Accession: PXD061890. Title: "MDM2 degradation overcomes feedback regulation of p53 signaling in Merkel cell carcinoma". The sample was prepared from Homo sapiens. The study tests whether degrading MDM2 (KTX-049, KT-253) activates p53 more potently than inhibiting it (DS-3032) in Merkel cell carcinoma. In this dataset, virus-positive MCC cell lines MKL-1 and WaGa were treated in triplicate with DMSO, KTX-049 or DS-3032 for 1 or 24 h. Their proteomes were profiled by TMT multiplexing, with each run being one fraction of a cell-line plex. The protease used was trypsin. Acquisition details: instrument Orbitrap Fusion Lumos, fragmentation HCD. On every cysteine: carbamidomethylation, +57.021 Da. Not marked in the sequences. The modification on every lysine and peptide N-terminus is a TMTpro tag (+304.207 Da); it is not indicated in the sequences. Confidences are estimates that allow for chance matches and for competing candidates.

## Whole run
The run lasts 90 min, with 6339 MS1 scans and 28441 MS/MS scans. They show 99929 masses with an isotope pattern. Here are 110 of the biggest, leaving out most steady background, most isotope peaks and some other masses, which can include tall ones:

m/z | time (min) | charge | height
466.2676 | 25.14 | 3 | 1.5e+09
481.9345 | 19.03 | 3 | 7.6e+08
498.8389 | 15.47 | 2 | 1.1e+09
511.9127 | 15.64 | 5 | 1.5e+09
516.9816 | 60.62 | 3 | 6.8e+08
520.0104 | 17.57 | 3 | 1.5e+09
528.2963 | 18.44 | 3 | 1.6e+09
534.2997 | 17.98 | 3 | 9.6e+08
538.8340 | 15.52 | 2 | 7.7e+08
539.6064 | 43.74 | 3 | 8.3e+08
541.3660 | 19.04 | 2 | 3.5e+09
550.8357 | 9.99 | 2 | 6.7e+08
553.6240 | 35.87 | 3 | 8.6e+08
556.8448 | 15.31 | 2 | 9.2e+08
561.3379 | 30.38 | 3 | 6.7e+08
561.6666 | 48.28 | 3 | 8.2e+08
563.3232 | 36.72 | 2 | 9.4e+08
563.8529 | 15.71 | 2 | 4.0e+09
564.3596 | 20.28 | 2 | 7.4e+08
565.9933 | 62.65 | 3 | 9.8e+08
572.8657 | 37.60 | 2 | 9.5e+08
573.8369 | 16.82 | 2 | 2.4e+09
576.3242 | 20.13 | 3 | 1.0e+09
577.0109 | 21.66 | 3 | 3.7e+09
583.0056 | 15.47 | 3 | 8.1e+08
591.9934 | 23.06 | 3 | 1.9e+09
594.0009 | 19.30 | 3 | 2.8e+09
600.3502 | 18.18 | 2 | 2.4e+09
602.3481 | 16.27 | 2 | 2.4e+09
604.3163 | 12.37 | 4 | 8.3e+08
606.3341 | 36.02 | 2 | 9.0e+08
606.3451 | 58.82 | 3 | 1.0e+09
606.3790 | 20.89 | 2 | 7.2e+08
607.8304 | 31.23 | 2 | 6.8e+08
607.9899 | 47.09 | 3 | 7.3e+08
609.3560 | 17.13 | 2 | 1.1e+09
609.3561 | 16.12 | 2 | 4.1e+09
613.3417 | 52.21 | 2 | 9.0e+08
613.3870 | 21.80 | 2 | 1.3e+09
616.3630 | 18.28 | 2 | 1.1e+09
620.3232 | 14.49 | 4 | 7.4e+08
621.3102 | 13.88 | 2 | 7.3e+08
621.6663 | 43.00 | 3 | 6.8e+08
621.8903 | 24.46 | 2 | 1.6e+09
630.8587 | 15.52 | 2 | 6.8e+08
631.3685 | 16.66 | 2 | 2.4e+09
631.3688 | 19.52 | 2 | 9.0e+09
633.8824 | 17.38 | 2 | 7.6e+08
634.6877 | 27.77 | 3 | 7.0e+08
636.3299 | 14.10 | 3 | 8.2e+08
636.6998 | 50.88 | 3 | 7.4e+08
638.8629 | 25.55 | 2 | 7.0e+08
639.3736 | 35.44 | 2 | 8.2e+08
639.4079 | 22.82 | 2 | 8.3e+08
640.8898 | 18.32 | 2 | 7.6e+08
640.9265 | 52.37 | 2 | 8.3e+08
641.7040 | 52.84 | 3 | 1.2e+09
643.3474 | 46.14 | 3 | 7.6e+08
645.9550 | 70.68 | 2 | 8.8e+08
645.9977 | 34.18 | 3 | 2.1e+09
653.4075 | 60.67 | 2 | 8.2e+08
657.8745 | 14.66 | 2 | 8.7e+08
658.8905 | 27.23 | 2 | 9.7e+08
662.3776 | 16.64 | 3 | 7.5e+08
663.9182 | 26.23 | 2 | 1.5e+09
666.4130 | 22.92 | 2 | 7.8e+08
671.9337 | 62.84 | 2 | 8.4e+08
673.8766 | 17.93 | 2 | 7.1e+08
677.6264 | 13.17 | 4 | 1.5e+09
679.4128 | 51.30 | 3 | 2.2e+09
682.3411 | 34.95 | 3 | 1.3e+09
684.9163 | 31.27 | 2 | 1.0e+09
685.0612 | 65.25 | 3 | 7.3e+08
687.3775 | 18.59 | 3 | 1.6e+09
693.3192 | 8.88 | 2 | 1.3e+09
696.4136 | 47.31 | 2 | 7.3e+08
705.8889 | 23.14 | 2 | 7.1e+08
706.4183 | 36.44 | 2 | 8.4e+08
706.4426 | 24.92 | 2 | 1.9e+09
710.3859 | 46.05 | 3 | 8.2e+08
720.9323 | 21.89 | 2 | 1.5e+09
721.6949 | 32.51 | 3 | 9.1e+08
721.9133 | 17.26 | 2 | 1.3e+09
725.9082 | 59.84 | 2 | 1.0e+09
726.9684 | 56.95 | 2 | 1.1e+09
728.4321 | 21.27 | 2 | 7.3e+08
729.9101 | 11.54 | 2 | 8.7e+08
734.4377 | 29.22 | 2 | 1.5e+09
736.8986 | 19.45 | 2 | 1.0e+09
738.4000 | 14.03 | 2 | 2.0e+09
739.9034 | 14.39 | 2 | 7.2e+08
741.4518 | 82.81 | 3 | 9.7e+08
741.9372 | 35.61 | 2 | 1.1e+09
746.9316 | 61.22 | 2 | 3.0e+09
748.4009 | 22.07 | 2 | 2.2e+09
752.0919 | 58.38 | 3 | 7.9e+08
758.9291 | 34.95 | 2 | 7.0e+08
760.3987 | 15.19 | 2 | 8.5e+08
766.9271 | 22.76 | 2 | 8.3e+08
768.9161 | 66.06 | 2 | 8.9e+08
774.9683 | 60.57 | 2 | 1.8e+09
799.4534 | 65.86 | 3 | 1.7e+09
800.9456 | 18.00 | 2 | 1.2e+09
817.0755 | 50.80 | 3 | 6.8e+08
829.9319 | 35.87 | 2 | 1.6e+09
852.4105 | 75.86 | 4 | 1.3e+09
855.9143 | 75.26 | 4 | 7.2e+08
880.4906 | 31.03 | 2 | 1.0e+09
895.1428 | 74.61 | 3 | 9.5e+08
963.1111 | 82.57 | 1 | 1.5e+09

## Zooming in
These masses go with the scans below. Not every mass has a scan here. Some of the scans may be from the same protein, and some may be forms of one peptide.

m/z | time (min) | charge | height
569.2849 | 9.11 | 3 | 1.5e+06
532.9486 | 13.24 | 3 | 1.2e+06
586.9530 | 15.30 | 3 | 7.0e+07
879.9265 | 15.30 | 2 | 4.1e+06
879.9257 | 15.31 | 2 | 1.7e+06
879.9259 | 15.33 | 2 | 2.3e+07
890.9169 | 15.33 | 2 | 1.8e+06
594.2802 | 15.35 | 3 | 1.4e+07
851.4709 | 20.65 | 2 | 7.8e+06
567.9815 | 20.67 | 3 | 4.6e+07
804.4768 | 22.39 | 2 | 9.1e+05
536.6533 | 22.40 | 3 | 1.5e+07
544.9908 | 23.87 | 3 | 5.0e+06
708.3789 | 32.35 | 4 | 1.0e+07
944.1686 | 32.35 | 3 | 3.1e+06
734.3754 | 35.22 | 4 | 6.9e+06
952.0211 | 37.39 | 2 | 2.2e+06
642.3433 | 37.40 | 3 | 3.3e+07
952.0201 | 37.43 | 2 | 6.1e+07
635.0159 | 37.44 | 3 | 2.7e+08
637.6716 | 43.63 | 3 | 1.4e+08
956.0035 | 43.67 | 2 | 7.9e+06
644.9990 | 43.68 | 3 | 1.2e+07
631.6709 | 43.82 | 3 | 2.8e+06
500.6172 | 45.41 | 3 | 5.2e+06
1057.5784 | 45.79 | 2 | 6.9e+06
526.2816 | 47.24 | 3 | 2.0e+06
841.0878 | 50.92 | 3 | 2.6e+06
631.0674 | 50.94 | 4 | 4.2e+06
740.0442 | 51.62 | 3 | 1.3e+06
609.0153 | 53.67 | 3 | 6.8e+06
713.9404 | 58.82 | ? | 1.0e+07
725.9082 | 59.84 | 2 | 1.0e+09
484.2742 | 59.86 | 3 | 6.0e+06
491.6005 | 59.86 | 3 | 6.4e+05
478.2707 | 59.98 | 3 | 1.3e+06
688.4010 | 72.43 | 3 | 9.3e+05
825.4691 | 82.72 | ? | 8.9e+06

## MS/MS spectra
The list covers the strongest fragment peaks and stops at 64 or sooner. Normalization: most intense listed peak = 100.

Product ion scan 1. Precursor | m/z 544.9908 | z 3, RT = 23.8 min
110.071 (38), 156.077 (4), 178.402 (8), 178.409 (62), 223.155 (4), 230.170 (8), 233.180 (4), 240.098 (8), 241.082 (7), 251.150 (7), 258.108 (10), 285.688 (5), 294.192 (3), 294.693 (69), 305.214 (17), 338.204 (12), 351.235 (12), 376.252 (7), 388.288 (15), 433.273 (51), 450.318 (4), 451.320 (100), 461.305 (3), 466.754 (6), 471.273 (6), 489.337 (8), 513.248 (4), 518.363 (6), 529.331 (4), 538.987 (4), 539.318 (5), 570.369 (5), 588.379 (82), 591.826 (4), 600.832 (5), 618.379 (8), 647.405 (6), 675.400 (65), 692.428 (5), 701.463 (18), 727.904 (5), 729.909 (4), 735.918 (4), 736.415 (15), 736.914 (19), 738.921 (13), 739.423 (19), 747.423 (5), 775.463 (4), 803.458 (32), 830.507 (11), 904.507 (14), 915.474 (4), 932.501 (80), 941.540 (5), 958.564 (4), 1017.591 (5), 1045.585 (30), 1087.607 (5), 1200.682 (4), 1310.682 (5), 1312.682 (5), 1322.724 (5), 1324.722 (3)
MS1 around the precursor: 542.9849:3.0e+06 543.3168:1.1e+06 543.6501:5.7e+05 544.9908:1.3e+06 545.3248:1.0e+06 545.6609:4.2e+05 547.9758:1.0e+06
Explained peaks:
ion	m/z
y1 +K	451.320
y2 +H	588.379
y2^2	294.693
y3 +L	701.463
y3^2	351.235
y4 +E	830.507
y5 +Q	958.564
y6 +E	1087.607
y7 +L	1200.682
b1 +Q	433.273
b3 +LE	675.400
b4 +Q	803.458
b5 +E	932.501
b6 +L	1045.585
b7^2 +H	591.826
y2-18	570.369
y5-17	941.540
y5-17^2	471.273
b2-17	529.331
b5-17	915.474
a2	518.363
a3	647.405
a4	775.463
a5	904.507
a6	1017.591
prec-18^3	538.987
prec-17^3	539.318
int LH-28	223.155
int EQ-18	240.098
int LH	251.150
int EQ	258.108
imm(H)	110.071
tag ion	305.214
Sequence: QLEQELHK (99%)

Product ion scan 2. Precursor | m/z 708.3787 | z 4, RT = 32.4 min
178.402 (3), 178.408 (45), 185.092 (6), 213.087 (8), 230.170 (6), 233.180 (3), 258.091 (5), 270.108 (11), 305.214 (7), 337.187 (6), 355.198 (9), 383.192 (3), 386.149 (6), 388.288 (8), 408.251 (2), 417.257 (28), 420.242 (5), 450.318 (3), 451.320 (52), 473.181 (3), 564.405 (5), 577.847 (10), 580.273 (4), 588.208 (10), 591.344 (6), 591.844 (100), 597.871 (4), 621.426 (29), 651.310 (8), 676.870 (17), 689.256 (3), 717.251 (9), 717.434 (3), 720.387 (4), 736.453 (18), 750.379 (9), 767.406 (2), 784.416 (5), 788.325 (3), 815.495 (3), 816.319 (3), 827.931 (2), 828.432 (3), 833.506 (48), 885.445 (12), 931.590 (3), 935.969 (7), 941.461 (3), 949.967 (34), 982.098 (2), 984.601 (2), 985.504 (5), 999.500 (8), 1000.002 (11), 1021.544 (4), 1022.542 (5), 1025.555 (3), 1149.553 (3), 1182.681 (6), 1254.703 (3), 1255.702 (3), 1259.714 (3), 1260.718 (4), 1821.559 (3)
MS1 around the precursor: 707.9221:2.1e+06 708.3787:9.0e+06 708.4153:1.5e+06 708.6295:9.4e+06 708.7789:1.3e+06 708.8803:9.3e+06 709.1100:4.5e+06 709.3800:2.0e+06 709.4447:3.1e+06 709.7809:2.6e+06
Explained peaks:
ion	m/z
y1 +K	451.320
y2 +I	564.405
y3 +G	621.426
y4 +D	736.453
y5 +P	833.506
y5^2	417.257
b1 +D	420.242
b2 +C	580.273
b3 +A	651.310
b4 +V	750.379
b5 +K	1182.681
b5^2	591.844
b7^2 +PC	720.387
b8^2 +Q	784.416
b9^2 +S	827.931
b10^2 +D	885.445
b11^2 +E	949.967
b12^2 +V	999.500
y5-18	815.495
y5-18^2	408.251
b11-17^2	941.461
int PD-28	185.092
int PD	213.087
int PC	258.091
int PDG	270.108
int PDGI	383.192
int PCQ	386.149
int PCQS	473.181
int PCQSD	588.208
int PCQSDE	717.251
tag ion	305.214
b9^2 isotope	828.432
b12^2 isotope	1000.002
Sequence: DCAVKPCQSDEVPDGIK (99%)

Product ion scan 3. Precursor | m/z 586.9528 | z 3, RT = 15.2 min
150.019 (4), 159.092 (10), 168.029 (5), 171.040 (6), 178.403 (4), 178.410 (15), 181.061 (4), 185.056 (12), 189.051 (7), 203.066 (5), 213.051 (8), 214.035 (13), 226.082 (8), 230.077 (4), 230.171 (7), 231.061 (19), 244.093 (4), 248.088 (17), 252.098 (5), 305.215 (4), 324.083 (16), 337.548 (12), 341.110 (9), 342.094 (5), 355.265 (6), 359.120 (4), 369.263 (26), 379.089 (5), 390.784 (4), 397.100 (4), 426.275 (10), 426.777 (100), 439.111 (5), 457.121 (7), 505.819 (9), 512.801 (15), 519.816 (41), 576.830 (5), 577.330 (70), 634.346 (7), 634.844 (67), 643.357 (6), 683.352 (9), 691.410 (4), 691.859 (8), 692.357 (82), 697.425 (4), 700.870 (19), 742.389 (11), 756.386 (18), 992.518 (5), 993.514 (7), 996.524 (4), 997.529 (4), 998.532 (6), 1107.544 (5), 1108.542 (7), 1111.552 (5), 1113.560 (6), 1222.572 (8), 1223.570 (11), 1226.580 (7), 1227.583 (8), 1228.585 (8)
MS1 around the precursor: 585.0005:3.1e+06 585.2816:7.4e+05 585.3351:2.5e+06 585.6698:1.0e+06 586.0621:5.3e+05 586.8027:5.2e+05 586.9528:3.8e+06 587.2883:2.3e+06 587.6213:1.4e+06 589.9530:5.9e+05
Explained peaks:
ion	m/z
y2 +ND	248.088
b1^2 +K	369.263
b2^2 +D	426.777
b3^2 +W	519.816
b4^2 +D	577.330
b5^2 +D	634.844
b6^2 +D	692.357
b7^2 +Q	756.386
y2-18	230.077
y2-17	231.061
y3-17	359.120
b6-18^2	683.352
int DQ	244.093
imm(W)	159.092
tag ion	305.215
Sequence: KDWDDDQND (99%)

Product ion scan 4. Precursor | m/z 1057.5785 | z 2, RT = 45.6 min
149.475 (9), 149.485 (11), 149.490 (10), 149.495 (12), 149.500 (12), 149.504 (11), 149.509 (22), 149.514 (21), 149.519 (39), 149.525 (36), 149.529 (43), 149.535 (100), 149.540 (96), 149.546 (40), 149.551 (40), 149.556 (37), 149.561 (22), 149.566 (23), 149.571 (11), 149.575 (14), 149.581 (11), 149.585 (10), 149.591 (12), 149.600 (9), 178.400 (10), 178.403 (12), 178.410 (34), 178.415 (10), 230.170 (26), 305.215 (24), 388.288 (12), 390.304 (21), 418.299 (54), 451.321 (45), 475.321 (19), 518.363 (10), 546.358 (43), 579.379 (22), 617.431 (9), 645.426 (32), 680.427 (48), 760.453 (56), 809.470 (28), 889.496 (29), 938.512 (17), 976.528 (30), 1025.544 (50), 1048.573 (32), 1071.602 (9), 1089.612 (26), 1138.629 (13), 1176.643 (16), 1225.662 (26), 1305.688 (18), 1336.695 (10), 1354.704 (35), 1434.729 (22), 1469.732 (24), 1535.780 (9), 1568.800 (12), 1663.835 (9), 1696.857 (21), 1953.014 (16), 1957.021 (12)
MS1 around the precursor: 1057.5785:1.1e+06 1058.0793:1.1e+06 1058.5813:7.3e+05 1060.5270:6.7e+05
Explained peaks:
ion	m/z
y1 +K	451.321
y2 +Q	579.379
y3 +T	680.427
y4 +E	809.470
y5 +E	938.512
y6 +S	1025.544
y7 +L	1138.629
y8 +S	1225.662
y9 +E	1354.704
y10 +D	1469.732
y11 +V	1568.800
y13 +GA	1696.857
b1 +L	418.299
b2 +G	475.321
b3 +A	546.358
b4 +V	645.426
b5 +D	760.453
b6 +E	889.496
b7 +S	976.528
b8 +L	1089.612
b9 +S	1176.643
b10 +E	1305.688
b11 +E	1434.729
b12 +T	1535.780
b13 +Q	1663.835
y9-18	1336.695
b8-18	1071.602
a1	390.304
a3	518.363
a4	617.431
prec-18^2	1048.573
tag ion	305.215
Sequence: LGAVDESLSEETQK (99%)

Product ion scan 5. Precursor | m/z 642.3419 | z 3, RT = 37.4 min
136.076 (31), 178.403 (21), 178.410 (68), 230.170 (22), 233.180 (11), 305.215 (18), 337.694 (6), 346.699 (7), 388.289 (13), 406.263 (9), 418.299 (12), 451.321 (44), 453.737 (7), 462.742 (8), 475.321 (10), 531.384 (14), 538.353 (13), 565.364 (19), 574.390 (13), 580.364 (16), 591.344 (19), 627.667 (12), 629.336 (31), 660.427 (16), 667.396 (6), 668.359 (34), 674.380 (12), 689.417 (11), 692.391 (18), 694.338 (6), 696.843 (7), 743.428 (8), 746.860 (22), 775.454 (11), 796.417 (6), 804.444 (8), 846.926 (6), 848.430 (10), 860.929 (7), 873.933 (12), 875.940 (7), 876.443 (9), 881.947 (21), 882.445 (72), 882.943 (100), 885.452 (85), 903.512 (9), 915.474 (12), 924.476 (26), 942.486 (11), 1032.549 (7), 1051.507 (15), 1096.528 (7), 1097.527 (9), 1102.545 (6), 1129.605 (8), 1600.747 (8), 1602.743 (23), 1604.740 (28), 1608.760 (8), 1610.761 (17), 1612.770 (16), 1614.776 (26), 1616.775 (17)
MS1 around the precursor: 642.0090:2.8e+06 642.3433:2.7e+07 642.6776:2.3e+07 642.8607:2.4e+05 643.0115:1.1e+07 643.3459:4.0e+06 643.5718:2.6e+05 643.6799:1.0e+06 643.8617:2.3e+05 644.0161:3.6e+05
Explained peaks:
ion	m/z
y1 +K	451.321
y2 +S	538.353
y3 +E	667.396
y5 +PE(na)	915.474
y7 +LT	1129.605
y8^2 +Q	629.336
b1 +T	406.263
b3 +FD	668.359
b4 +Q	796.417
tag ion	305.215
Sequence: TFDQLTPEESK, carrying a sodium ion in place of a proton (+21.982 Da) at an undetermined site (40%)

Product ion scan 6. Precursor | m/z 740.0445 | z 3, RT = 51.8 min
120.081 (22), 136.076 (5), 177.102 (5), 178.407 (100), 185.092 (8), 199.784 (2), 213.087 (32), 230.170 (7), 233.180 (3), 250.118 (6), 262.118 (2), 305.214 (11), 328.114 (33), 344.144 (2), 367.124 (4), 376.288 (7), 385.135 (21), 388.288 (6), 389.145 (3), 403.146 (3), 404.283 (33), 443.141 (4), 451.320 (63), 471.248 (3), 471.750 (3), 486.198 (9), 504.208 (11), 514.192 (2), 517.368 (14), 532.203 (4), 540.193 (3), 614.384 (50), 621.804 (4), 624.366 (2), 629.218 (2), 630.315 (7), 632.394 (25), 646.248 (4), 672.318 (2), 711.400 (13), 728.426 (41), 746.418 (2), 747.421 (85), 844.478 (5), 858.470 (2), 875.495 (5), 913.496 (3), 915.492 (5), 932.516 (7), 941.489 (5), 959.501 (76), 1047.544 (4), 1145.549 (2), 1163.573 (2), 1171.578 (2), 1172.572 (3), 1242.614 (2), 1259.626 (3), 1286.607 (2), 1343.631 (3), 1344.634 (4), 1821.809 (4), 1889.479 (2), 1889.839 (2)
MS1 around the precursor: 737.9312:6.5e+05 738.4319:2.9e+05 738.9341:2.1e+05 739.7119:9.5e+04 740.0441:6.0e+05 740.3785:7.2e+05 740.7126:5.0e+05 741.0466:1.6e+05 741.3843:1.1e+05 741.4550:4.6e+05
Explained peaks:
ion	m/z
y1 +K	451.320
y2 +Y	614.384
y3 +N	728.426
y4 +F	875.495
y5 +G	932.516
y6 +D	1047.544
y8 +PD	1259.626
y8^2	630.315
b1 +V	404.283
b2 +L	517.368
b3 +D	632.394
b4 +D	747.421
b5 +P	844.478
b6 +D	959.501
b8 +PD	1171.578
b9 +D	1286.607
b10 +G	1343.631
y3-17	711.400
y4-17	858.470
y5-17	915.492
y7-17	1145.549
y8-17^2	621.804
b6-18	941.489
a1	376.288
int DP-28	185.092
int DP	213.087
int FN	262.118
int DDP	328.114
int LDD	344.144
int PDDG	385.135
int DDPD	443.141
int PDDGF	532.203
int PDPDD	540.193
int PDDGFN	646.248
imm(F)	120.081
imm(Y)	136.076
tag ion	305.214
b8 isotope	1172.572
b10 isotope	1344.634
Sequence: VLDDPDPDDGFNYK (99%)

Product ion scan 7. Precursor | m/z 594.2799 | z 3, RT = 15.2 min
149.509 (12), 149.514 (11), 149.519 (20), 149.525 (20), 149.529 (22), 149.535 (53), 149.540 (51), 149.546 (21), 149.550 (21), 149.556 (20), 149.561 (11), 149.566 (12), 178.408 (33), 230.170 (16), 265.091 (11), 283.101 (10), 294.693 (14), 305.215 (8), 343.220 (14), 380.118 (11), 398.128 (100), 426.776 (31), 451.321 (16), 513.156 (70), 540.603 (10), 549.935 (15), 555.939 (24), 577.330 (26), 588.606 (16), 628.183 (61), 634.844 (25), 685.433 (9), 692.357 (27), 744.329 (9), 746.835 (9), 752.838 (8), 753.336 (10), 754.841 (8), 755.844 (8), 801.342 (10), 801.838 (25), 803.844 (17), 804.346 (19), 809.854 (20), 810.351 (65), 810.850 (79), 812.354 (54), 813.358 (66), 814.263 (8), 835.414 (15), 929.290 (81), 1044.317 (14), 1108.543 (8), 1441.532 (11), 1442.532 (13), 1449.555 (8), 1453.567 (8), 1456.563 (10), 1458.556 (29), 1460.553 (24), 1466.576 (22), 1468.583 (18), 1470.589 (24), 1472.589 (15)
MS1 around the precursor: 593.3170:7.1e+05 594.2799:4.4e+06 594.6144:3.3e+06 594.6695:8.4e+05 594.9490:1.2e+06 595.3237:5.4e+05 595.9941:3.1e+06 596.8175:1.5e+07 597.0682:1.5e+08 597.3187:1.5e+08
Compared with scan 3, this peptide measures about 21.98 Da heavier. Recurring here: that scan's b2^2, b4^2, b5^2 and b6^2.
Explained peaks:
ion	m/z
y3 +QND(na)	398.128
y4 +D	513.156
y5 +D	628.183
y7 +WD	929.290
y8 +D	1044.317
b2^2 +KD	426.776
b4^2 +WD	577.330
b5^2 +D	634.844
b6^2 +D	692.357
y3-18	380.118
prec-17^3	588.606
tag ion	305.215
Sequence: KDWDDDQND with a sodium ion in place of a proton (+21.982 Da); the site is not settled (90%)

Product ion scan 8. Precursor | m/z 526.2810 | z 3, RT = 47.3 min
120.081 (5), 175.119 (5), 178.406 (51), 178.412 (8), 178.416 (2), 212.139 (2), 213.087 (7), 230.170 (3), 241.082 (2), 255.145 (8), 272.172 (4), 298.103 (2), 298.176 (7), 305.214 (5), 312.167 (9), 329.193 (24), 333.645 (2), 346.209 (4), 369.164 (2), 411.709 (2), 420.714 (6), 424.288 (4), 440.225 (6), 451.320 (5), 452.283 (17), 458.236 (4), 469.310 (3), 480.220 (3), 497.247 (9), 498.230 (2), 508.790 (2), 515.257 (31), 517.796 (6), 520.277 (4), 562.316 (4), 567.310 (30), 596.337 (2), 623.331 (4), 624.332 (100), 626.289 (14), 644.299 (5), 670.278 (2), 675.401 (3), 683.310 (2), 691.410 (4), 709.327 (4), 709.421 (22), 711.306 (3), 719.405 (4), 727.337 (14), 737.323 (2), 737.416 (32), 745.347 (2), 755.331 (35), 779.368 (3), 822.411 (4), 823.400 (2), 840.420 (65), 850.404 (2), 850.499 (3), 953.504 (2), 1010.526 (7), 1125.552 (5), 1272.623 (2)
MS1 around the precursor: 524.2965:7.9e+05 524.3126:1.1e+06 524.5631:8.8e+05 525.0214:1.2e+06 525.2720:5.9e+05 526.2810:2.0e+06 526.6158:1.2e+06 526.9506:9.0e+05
Explained peaks:
ion	m/z
y1 +R	175.119
y2 +P	272.172
y3 +G	329.193
y4 +E	458.236
y5 +G	515.257
y6 +E	644.299
y7 +T(-h2o)	727.337
y8 +L	840.420
y8^2	420.714
y9 +I	953.504
y10 +G	1010.526
y11 +D	1125.552
b1 +F	452.283
b2 +D	567.310
b3 +G	624.332
b4 +I	737.416
b5 +L	850.499
y2-17	255.145
y3-17	312.167
y4-18	440.225
y5-18	497.247
y5-17	498.230
y6-18	626.289
y7-18	709.327
y8-18	822.411
y8-17	823.400
y8-18^2	411.709
b4-18	719.405
a1	424.288
a3	596.337
a4	709.421
prec-18^3	520.277
int T(-h2o)E	213.087
imm(F)	120.081
tag ion	305.214
Sequence: FDGILT(-h2o)EGEGPR (85%)

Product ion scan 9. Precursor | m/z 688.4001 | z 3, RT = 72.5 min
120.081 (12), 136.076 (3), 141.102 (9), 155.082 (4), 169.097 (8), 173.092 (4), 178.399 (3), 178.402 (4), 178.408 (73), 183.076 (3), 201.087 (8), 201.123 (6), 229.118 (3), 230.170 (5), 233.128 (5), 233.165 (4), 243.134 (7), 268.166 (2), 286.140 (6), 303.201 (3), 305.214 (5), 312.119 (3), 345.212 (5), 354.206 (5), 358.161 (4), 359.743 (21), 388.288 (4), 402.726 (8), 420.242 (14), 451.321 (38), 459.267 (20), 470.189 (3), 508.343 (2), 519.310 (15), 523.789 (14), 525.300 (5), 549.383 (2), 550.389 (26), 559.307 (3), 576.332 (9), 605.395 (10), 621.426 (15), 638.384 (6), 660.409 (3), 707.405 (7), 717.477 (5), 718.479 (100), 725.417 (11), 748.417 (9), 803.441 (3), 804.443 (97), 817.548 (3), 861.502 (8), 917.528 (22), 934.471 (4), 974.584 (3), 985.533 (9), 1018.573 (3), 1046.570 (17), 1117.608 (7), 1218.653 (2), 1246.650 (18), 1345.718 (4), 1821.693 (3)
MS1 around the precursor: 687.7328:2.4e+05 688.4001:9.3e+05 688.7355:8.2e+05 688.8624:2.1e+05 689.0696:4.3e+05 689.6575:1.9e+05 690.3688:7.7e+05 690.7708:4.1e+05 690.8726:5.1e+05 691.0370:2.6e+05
Explained peaks:
ion	m/z
y1 +K	451.321
y2 +V	550.389
y3 +A	621.426
y4 +P	718.479
y4^2	359.743
y5 +V	817.548
b1 +N(deam)	420.242
b2 +V	519.310
b3 +G	576.332
b5 +LD	804.443
b6 +I	917.528
b7 +E	1046.570
b8 +A	1117.608
b9 +E	1246.650
b10 +V	1345.718
b3-17	559.307
a7	1018.573
a9	1218.653
int PA-28	141.102
int PA	169.097
int EA-28	173.092
int EA-18	183.076
int EA	201.087
int LD-28	201.123
int LD	229.118
int IE	243.134
int VPA	268.166
int GLD	286.140
int DIE	358.161
tag ion	305.214
Sequence: N(deam)VGLDIEAEVPAVK (99%)

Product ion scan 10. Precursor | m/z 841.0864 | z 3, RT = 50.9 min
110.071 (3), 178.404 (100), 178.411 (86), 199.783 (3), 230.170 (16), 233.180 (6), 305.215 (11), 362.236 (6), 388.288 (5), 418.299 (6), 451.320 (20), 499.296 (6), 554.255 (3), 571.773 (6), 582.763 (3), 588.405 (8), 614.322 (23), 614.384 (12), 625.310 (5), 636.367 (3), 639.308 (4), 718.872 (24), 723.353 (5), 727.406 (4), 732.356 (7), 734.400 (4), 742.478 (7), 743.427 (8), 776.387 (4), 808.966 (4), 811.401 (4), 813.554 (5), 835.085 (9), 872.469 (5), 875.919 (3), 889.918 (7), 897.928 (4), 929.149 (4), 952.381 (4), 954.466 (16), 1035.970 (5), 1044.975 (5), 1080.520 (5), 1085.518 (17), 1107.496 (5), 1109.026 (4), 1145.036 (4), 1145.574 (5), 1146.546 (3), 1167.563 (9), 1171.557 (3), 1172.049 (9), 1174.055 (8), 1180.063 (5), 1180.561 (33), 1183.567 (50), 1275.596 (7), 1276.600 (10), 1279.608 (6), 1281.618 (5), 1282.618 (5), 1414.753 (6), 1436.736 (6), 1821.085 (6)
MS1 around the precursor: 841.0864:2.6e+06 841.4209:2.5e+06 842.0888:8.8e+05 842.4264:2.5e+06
Explained peaks:
ion	m/z
y1 +K	451.320
y2 +Y	614.384
y3 +E	743.427
y4 +E	872.469
y6 +SW	1145.574
y9 +GLV	1414.753
y10^2 +D(na)	776.387
y12^2 +NE	897.928
y13^2 +L	954.466
y15^2 +HD	1080.520
b1 +G	362.236
b2 +H	499.296
b3 +D	614.322
b4 +L	727.406
b7 +NED(na)	1107.496
b7^2	554.255
b8^2 +G	582.763
b9^2 +L	639.308
b11^2 +VS	732.356
b13^2 +WE	889.918
b15^2 +EY	1035.970
b11-18^2	723.353
prec-18^3	835.085
imm(H)	110.071
tag ion	305.215
Sequence: GHDLNEDGLVSWEEYK + a sodium ion in place of a proton (+21.982 Da) (site open) (90%)

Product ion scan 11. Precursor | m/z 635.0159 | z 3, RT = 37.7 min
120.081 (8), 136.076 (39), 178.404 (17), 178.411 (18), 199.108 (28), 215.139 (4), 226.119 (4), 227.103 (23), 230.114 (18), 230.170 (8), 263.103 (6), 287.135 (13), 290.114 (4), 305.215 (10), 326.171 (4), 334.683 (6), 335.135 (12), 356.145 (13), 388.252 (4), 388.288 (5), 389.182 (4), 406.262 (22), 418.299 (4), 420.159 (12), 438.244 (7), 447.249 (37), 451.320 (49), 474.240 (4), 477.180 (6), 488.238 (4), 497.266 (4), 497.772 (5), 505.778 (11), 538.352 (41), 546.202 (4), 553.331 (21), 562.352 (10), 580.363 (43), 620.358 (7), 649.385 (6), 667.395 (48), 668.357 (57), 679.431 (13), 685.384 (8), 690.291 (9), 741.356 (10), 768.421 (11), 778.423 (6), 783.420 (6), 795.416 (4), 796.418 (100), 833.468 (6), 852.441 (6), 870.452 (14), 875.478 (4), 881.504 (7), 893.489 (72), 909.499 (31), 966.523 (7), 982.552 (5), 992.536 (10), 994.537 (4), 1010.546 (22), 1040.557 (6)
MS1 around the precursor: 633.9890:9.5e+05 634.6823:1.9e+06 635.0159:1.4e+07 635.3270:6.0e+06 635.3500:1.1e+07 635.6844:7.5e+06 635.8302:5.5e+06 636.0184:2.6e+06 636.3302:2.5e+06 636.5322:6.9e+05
Explained peaks:
ion	m/z
y1 +K	451.320
y2 +S	538.352
y3 +E	667.395
y5 +PE	893.489
y5^2	447.249
y6 +T	994.537
y6^2	497.772
b1 +T	406.262
b2 +F	553.331
b3 +D	668.357
b4 +Q	796.418
b5 +L	909.499
b6 +T	1010.546
y3-18	649.385
y4-18	778.423
y5-18	875.478
y5-18^2	438.244
b6-18	992.536
a4	768.421
a5	881.504
a6	982.552
int TP	199.108
int LT	215.139
int PE	227.103
int FD	263.103
int PEE	356.145
imm(F)	120.081
tag ion	305.215
Sequence: TFDQLTPEESK (99%)

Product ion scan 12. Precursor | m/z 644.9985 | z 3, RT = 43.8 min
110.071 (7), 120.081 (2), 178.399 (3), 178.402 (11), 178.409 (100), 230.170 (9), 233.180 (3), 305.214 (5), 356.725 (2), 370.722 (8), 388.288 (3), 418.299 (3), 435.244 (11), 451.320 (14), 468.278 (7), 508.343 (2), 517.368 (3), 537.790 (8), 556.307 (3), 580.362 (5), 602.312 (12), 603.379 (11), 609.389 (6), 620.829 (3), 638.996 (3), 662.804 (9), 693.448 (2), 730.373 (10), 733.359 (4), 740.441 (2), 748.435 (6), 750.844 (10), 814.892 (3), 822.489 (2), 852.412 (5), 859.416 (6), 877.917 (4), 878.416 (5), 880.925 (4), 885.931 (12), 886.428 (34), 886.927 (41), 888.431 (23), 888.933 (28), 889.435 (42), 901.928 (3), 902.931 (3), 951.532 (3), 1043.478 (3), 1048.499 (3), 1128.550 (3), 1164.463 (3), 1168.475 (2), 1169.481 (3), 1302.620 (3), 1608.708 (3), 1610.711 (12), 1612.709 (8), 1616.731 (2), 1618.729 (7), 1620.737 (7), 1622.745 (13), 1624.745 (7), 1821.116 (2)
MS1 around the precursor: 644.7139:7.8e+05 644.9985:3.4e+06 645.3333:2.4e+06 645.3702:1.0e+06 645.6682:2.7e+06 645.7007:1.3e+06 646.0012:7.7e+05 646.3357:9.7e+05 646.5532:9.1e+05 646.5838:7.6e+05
Explained peaks:
ion	m/z
y1 +K	451.320
y2 +G	508.343
y3 +T	609.389
y7^2	537.790
y8^2 +E	602.312
y10^2 +FD	733.359
b1 +Y	468.278
b3 +FD	730.373
b4 +E	859.416
prec-18^3	638.996
imm(F)	120.081
tag ion	305.214
Sequence: YFDEISQDTGK plus a sodium ion in place of a proton (+21.982 Da), site not determined (40%)

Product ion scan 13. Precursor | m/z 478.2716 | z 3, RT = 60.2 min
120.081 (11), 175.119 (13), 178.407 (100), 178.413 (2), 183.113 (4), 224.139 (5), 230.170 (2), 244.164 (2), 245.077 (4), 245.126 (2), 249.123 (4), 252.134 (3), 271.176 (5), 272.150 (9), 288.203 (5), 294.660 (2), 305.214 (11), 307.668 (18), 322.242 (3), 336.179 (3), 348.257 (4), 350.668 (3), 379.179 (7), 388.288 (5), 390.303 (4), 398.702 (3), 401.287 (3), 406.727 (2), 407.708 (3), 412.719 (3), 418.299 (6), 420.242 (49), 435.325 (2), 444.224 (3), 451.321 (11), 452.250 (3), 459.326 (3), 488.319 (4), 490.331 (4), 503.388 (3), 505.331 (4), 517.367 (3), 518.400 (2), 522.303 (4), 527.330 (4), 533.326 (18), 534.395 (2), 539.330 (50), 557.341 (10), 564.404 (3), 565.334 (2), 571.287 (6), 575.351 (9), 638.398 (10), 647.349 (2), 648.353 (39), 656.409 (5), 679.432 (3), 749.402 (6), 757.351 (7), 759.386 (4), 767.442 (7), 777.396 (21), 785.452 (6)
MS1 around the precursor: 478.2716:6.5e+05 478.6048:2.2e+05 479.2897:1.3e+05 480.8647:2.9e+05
Explained peaks:
ion	m/z
y1 +R	175.119
y2 +L	288.203
y3 +L	401.287
y4 +S	488.319
y5 +S(-h2o)	557.341
y6 +V	656.409
y7 +E	785.452
b1 +D	420.242
b2 +I	533.326
b3 +D	648.353
b4 +E	777.396
y2-17	271.176
y5-18	539.330
y6-18	638.398
y7-18	767.442
b4-18	759.386
a2	505.331
a4	749.402
int DE	245.077
tag ion	305.214
Sequence: DIDEVS(-h2o)SLLR (75%)

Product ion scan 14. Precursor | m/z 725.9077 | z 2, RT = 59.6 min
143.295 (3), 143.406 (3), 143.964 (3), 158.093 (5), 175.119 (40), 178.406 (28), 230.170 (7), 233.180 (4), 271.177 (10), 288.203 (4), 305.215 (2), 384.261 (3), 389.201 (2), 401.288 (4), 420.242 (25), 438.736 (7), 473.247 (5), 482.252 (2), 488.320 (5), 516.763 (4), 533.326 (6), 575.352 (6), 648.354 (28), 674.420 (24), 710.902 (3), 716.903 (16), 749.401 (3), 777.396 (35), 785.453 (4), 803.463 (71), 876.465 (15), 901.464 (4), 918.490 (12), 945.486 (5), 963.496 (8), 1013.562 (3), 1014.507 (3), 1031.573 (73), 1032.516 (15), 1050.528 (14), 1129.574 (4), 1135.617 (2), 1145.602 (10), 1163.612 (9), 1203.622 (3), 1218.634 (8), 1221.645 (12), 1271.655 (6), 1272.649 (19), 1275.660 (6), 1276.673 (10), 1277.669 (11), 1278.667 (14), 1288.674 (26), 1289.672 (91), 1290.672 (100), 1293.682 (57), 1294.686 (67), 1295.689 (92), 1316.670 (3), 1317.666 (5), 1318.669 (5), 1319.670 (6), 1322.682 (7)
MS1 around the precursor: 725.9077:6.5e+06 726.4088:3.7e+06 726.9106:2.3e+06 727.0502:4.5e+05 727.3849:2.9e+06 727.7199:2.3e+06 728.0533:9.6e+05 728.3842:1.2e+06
Explained peaks:
ion	m/z
y1 +R	175.119
y2 +L	288.203
y3 +L	401.288
y4 +S	488.320
y5 +S	575.352
y6 +V	674.420
y7 +E	803.463
y8 +D	918.490
y9 +I	1031.573
b1 +D	420.242
b2 +I	533.326
b3 +D	648.354
b4 +E	777.396
b5 +V	876.465
b6 +S	963.496
b7 +S	1050.528
b8 +L	1163.612
y1-17	158.093
y2-17	271.177
y3-17	384.261
y7-18	785.453
y8-17	901.464
y9-18	1013.562
b6-18	945.486
b7-18	1032.516
b8-18	1145.602
a4	749.401
a8	1135.617
prec-18^2	716.903
tag ion	305.215
Sequence: DIDEVSSLLR (99%)

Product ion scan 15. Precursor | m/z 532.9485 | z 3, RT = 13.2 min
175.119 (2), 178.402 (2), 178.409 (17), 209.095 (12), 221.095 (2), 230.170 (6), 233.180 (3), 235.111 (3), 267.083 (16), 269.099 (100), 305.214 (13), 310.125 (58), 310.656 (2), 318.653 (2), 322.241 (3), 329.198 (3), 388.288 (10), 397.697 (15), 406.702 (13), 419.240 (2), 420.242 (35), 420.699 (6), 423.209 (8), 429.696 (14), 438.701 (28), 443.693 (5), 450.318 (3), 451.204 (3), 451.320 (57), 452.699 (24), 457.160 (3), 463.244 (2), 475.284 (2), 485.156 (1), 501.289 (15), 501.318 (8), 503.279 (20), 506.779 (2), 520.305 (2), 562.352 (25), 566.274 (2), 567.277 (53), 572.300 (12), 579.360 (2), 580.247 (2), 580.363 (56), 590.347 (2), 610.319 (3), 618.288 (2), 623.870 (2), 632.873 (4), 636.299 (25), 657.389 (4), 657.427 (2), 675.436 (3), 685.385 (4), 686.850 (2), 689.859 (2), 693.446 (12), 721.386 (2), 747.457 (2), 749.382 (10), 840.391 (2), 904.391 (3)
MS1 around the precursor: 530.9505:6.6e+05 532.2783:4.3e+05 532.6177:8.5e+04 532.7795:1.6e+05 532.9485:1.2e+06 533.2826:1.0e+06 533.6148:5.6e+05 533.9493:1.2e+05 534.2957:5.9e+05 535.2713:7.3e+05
Explained peaks: -
Sequence: unidentified

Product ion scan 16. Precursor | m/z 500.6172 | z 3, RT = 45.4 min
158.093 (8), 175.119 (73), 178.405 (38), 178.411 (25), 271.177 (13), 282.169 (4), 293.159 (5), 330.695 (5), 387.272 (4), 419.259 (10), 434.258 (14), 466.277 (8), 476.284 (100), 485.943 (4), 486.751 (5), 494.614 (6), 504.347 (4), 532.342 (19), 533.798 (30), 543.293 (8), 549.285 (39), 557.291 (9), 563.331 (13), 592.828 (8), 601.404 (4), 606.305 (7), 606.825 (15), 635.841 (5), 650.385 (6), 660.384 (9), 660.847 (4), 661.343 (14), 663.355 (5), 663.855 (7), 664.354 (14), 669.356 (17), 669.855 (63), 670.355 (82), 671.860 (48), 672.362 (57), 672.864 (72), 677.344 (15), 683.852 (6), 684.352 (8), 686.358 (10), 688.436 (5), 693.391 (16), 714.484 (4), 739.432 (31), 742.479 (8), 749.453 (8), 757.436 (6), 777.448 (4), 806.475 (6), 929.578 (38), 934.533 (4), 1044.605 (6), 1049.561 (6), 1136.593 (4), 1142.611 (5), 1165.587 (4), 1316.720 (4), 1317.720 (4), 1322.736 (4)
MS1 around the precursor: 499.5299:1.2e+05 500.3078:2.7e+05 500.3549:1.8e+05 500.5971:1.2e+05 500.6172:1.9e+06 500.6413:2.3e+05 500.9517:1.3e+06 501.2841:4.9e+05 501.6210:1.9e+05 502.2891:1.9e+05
Explained peaks: -
Sequence: unidentified

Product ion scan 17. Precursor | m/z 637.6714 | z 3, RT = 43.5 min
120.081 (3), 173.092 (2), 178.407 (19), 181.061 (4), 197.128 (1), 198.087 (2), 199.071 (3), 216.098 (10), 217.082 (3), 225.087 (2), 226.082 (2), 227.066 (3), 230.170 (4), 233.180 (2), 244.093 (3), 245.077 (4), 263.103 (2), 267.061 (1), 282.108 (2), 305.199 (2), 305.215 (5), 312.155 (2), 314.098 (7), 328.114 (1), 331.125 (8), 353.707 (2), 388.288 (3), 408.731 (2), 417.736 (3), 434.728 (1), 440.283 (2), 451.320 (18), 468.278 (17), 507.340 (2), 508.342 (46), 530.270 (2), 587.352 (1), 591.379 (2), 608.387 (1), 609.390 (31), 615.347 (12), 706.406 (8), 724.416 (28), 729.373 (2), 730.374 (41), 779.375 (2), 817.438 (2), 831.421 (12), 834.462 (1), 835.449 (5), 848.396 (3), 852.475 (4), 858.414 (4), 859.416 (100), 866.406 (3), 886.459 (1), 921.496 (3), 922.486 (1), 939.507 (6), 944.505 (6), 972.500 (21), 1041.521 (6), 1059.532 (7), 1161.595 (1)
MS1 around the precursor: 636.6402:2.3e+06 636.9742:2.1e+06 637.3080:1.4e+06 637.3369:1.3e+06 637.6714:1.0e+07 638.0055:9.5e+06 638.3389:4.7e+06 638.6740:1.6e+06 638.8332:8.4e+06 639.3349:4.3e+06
Explained peaks:
ion	m/z
y1 +K	451.320
y2 +G	508.342
y3 +T	609.390
y3^2	305.199
y4 +D	724.416
y5 +Q	852.475
y6 +S	939.507
b1 +Y	468.278
b2 +F	615.347
b3 +D	730.374
b4 +E	859.416
b5 +I	972.500
b6 +S	1059.532
y3-18	591.379
y4-18	706.406
y4-18^2	353.707
y5-18	834.462
y5-17	835.449
y5-18^2	417.736
y6-18	921.496
y6-17	922.486
b6-18	1041.521
a1	440.283
a2	587.352
a4	831.421
a5	944.505
int SQ-18	198.087
int DT-18	199.071
int SQ	216.098
int DT	217.082
int DE-18	227.066
int QD	244.093
int DE	245.077
int FD	263.103
int SQD	331.125
imm(F)	120.081
tag ion	305.215
Sequence: YFDEISQDTGK (99%)

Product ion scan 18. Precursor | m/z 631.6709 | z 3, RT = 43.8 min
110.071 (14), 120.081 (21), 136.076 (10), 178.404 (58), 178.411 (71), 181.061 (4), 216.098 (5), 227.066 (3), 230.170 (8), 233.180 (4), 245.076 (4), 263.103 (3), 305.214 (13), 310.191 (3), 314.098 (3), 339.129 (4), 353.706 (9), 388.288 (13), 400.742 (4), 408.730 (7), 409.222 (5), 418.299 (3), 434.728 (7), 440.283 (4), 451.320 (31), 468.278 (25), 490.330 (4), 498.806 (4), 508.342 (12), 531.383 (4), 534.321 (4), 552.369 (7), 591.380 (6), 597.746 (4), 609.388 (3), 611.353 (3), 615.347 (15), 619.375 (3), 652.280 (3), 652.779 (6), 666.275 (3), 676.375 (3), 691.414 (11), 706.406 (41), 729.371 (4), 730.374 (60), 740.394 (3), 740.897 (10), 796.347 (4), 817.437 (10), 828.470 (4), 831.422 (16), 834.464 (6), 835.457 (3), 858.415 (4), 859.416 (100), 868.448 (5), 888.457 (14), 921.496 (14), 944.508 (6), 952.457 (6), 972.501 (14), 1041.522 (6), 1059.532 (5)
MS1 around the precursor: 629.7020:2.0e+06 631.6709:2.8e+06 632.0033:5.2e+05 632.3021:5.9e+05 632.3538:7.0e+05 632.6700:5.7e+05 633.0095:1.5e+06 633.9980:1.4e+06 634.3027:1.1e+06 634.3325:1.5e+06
Relative to scan 17, this peptide measures about 18.00 Da lighter. Shared peaks include scan 17's b2, b3, b4, b5, b6, y1, y2 and y3. Moved by the same mass: scan 17's y4 to 706.406, y5 to 834.464, y6 to 921.496.
Explained peaks:
ion	m/z
y1 +K	451.320
y2 +G	508.342
y3 +T	609.388
y4 +D(-h2o)	706.406
y4^2	353.706
y5 +Q	834.464
y6 +S	921.496
b1 +Y	468.278
b2 +F	615.347
b3 +D	730.374
b4 +E	859.416
b5 +I	972.501
b6 +S	1059.532
y2-18	490.330
y3-18	591.380
y5-17	817.437
y5-18^2	408.730
y5-17^2	409.222
b6-18	1041.522
a1	440.283
a4	831.422
a5	944.508
int SQ	216.098
int DE-18	227.066
int DE	245.076
int FD	263.103
imm(F)	120.081
imm(Y)	136.076
tag ion	305.214
Sequence: YFDEISQD(-h2o)TGK (55%) or YFDEISQDT(-h2o)GK (35%)

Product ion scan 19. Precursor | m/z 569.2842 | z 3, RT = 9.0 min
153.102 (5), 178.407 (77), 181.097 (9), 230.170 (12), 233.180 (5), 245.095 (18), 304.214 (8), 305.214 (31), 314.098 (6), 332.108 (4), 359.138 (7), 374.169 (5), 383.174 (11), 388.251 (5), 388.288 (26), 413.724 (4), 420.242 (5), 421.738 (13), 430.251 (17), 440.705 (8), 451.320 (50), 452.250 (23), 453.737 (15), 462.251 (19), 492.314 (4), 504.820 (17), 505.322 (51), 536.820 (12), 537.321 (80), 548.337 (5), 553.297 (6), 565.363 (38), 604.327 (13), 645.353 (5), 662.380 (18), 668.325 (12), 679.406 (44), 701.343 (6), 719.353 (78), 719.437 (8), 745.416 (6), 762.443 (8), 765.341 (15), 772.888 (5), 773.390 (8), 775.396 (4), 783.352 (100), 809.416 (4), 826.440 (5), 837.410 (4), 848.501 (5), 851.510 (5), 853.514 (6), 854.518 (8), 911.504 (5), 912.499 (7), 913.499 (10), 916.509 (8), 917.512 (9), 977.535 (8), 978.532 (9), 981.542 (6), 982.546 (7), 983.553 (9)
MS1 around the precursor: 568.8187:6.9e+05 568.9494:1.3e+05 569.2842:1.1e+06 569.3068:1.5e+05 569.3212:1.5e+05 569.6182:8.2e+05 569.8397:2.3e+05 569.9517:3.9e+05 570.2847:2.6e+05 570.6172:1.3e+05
Explained peaks:
ion	m/z
y1 +K	451.320
y2 +N	565.363
y3 +N	679.406
y4 +M(ox)	826.440
y4^2	413.724
y5^2 +P	462.251
b1 +M(ox)	452.250
b2 +T	553.297
b3 +D	668.325
b4 +D	783.352
y2-17	548.337
y3-17	662.380
y4-64	762.443
y4-17	809.416
y5-64^2	430.251
y5-17^2	453.737
b3-64	604.327
b4-64	719.353
b4-18	765.341
int TDD-18	314.098
int TDD	332.108
int PM(ox)N	359.138
tag ion	305.214
Sequence: M(ox)TDDPM(ox)NNK (99%)

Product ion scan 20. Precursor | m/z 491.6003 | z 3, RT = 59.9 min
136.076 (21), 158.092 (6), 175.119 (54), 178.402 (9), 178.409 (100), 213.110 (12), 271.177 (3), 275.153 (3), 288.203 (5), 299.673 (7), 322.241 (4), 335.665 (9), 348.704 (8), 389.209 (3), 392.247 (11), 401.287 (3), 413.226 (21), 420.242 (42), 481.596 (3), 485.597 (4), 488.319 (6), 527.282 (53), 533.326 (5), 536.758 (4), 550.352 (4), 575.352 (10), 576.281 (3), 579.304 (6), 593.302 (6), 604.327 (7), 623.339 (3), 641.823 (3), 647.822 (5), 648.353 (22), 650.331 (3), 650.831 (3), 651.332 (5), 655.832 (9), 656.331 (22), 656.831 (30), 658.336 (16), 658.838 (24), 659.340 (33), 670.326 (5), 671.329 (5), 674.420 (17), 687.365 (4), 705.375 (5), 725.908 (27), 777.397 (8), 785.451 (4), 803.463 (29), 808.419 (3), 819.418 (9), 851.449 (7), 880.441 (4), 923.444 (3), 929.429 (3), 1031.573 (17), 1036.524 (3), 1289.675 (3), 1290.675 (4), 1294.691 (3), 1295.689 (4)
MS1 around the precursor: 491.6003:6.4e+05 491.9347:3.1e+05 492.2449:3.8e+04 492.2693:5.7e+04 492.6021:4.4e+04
Explained peaks: -
Sequence: none found

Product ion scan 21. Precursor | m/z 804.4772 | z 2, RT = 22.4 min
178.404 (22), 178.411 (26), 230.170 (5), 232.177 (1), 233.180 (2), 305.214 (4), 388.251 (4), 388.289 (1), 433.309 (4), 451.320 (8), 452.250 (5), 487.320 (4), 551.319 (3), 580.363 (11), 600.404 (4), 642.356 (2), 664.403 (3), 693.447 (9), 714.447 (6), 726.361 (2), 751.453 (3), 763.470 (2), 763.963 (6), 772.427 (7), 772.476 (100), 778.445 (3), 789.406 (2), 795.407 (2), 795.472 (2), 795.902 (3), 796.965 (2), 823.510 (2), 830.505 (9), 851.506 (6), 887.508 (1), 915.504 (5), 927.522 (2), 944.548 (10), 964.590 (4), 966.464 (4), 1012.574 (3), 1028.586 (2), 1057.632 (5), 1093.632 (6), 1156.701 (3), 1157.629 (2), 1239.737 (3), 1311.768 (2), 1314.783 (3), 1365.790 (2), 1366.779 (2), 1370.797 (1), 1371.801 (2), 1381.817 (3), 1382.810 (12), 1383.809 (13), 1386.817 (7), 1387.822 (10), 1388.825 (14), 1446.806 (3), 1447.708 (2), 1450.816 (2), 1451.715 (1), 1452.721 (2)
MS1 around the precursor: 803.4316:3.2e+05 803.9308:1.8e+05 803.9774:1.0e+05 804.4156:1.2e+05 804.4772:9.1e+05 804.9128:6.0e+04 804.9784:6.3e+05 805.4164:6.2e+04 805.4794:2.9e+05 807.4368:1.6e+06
Explained peaks:
ion	m/z
y1 +K	451.320
y2 +E	580.363
y3 +L	693.447
y4 +H	830.505
y5 +N	944.548
y6 +I	1057.632
y7 +V	1156.701
b1 +M(ox)	452.250
b2 +V	551.319
b3 +I	664.403
b4 +N	778.445
b5 +H	915.504
b6 +L	1028.586
b7 +E	1157.629
y1-18	433.309
y5-17	927.522
b2-64	487.320
b3-64	600.404
b4-64	714.447
b5-64	851.506
b6-64	964.590
b7-64	1093.632
a5	887.508
prec-64^2	772.476
prec-18^2	795.472
tag ion	305.214
Sequence: M(ox)VINHLEK (99%)

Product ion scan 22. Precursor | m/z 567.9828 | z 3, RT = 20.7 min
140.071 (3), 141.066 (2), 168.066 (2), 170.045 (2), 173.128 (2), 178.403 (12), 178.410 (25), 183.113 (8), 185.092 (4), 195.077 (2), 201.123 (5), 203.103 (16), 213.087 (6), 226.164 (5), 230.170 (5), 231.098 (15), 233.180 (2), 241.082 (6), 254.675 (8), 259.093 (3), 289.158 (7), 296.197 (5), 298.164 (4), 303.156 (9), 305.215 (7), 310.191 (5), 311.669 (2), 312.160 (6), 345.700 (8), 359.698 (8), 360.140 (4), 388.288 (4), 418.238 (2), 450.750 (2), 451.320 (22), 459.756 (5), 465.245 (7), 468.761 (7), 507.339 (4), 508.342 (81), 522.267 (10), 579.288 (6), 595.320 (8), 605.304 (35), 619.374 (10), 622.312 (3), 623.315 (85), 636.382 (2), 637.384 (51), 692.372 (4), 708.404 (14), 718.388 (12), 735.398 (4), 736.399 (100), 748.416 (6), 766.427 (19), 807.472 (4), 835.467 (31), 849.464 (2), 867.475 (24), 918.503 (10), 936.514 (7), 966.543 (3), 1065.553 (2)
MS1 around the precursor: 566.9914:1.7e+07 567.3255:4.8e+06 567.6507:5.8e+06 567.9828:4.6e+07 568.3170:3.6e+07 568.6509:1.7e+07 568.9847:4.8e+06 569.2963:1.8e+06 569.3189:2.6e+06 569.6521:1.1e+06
Explained peaks:
ion	m/z
y1 +K	451.320
y1^2	226.164
y2 +G	508.342
y2^2	254.675
y3 +E	637.384
y4 +E	766.427
y5 +T	867.475
y6 +V	966.543
b1 +C	465.245
b2 +G	522.267
b3 +T	623.315
b4 +I	736.399
b5 +V	835.467
b6 +T	936.514
b7 +E	1065.553
y3-18	619.374
y3-18^2	310.191
y4-18	748.416
y5-18	849.464
b3-18	605.304
b4-18	718.388
b6-18	918.503
a3	595.320
a4	708.404
a5	807.472
int VT-28	173.128
int VT-18	183.113
int VT	201.123
int TE-28	203.103
int TE-18	213.087
int TE	231.098
int EE-18	241.082
int EE	259.093
int TEE	360.140
tag ion	305.215
Sequence: CGTIVTEEGK (99%)

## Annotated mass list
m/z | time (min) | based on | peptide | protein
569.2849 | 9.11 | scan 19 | M(ox)TDDPM(ox)NNK | VAV2
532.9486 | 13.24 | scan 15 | unknown | -
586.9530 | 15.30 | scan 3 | KDWDDDQND | CCT8
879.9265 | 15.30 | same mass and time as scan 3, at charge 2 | KDWDDDQND | CCT8
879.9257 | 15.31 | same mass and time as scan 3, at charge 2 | KDWDDDQND | CCT8
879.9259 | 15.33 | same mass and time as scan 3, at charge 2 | KDWDDDQND | CCT8
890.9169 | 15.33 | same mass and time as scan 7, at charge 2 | KDWDDDQND, carrying a sodium ion in place of a proton (+21.982 Da) at an undetermined site | CCT8
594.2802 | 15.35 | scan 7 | KDWDDDQND with a sodium ion in place of a proton (+21.982 Da) (unlocalised) | CCT8
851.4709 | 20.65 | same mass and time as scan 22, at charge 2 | CGTIVTEEGK | ETF1
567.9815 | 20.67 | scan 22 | CGTIVTEEGK | ETF1
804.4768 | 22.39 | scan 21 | M(ox)VINHLEK | CCT8
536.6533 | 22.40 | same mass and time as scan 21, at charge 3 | M(ox)VINHLEK | CCT8
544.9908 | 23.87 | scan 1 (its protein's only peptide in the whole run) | QLEQELHK | MCRS1 (rests on one peptide)
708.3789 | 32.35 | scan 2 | DCAVKPCQSDEVPDGIK | ERO1A
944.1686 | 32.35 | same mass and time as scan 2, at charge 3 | DCAVKPCQSDEVPDGIK | ERO1A
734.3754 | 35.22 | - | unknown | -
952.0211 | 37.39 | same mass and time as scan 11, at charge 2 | TFDQLTPEESK | CALU
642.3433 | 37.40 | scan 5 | TFDQLTPEESK, carrying a sodium ion in place of a proton (+21.982 Da) at an undetermined site (only a guess) | CALU, if the peptide is right
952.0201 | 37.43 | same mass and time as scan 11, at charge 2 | TFDQLTPEESK | CALU
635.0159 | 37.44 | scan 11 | TFDQLTPEESK | CALU
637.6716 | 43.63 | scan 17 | YFDEISQDTGK | ETF1
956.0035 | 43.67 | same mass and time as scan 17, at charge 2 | YFDEISQDTGK | ETF1
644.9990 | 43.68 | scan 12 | YFDEISQDTGK and a sodium ion in place of a proton (+21.982 Da), position not fixed by the fragments (only a guess) | ETF1, if the peptide is right
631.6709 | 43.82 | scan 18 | YFDEISQD(-h2o)TGK (site uncertain) | ETF1
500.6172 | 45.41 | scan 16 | unknown | -
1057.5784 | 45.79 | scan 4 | LGAVDESLSEETQK | ERO1A
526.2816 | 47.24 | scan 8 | FDGILT(-h2o)EGEGPR | ERO1A
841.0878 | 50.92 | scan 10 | GHDLNEDGLVSWEEYK with a sodium ion in place of a proton (+21.982 Da); the site is not settled | CALU
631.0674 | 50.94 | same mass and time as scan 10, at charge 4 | GHDLNEDGLVSWEEYK plus a sodium ion in place of a proton (+21.982 Da), site not determined | CALU
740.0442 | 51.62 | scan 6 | VLDDPDPDDGFNYK | CALU
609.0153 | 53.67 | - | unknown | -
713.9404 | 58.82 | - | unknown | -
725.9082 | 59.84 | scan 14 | DIDEVSSLLR | CCT8
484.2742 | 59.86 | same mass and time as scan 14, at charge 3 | DIDEVSSLLR | CCT8
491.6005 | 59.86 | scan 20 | unknown | -
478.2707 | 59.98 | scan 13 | DIDEVS(-h2o)SLLR (uncertain) | CCT8, if the peptide is right
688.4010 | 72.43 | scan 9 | N(deam)VGLDIEAEVPAVK | CCT8
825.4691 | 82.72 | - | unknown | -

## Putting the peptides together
- Scans 2, 4 and 8: 3 peptides of ERO1-like protein alpha (ERO1A, Q96HE7). These scans cover residues 98-114, 137-150 and 288-299 of its 468 residues.
- Scans 3, 7, 9, 14 and 21: 4 peptides of T-complex protein 1 subunit theta (CCT8, P50990). These scans cover residues 55-62, 156-165, 477-490 and 540-548 of its 548 residues. Scan 13 may belong here too.
- Scans 6, 10 and 11: 3 peptides of Calumenin (CALU, O43852). These scans cover residues 60-70, 115-130 and 137-150 of its 315 residues. Scan 5 may belong here too.
- Scans 17, 18 and 22: 2 peptides of Eukaryotic peptide chain release factor subunit 1 (ETF1, P62495). These scans cover residues 97-106 and 290-300 of its 437 residues. Scan 12 may belong here too.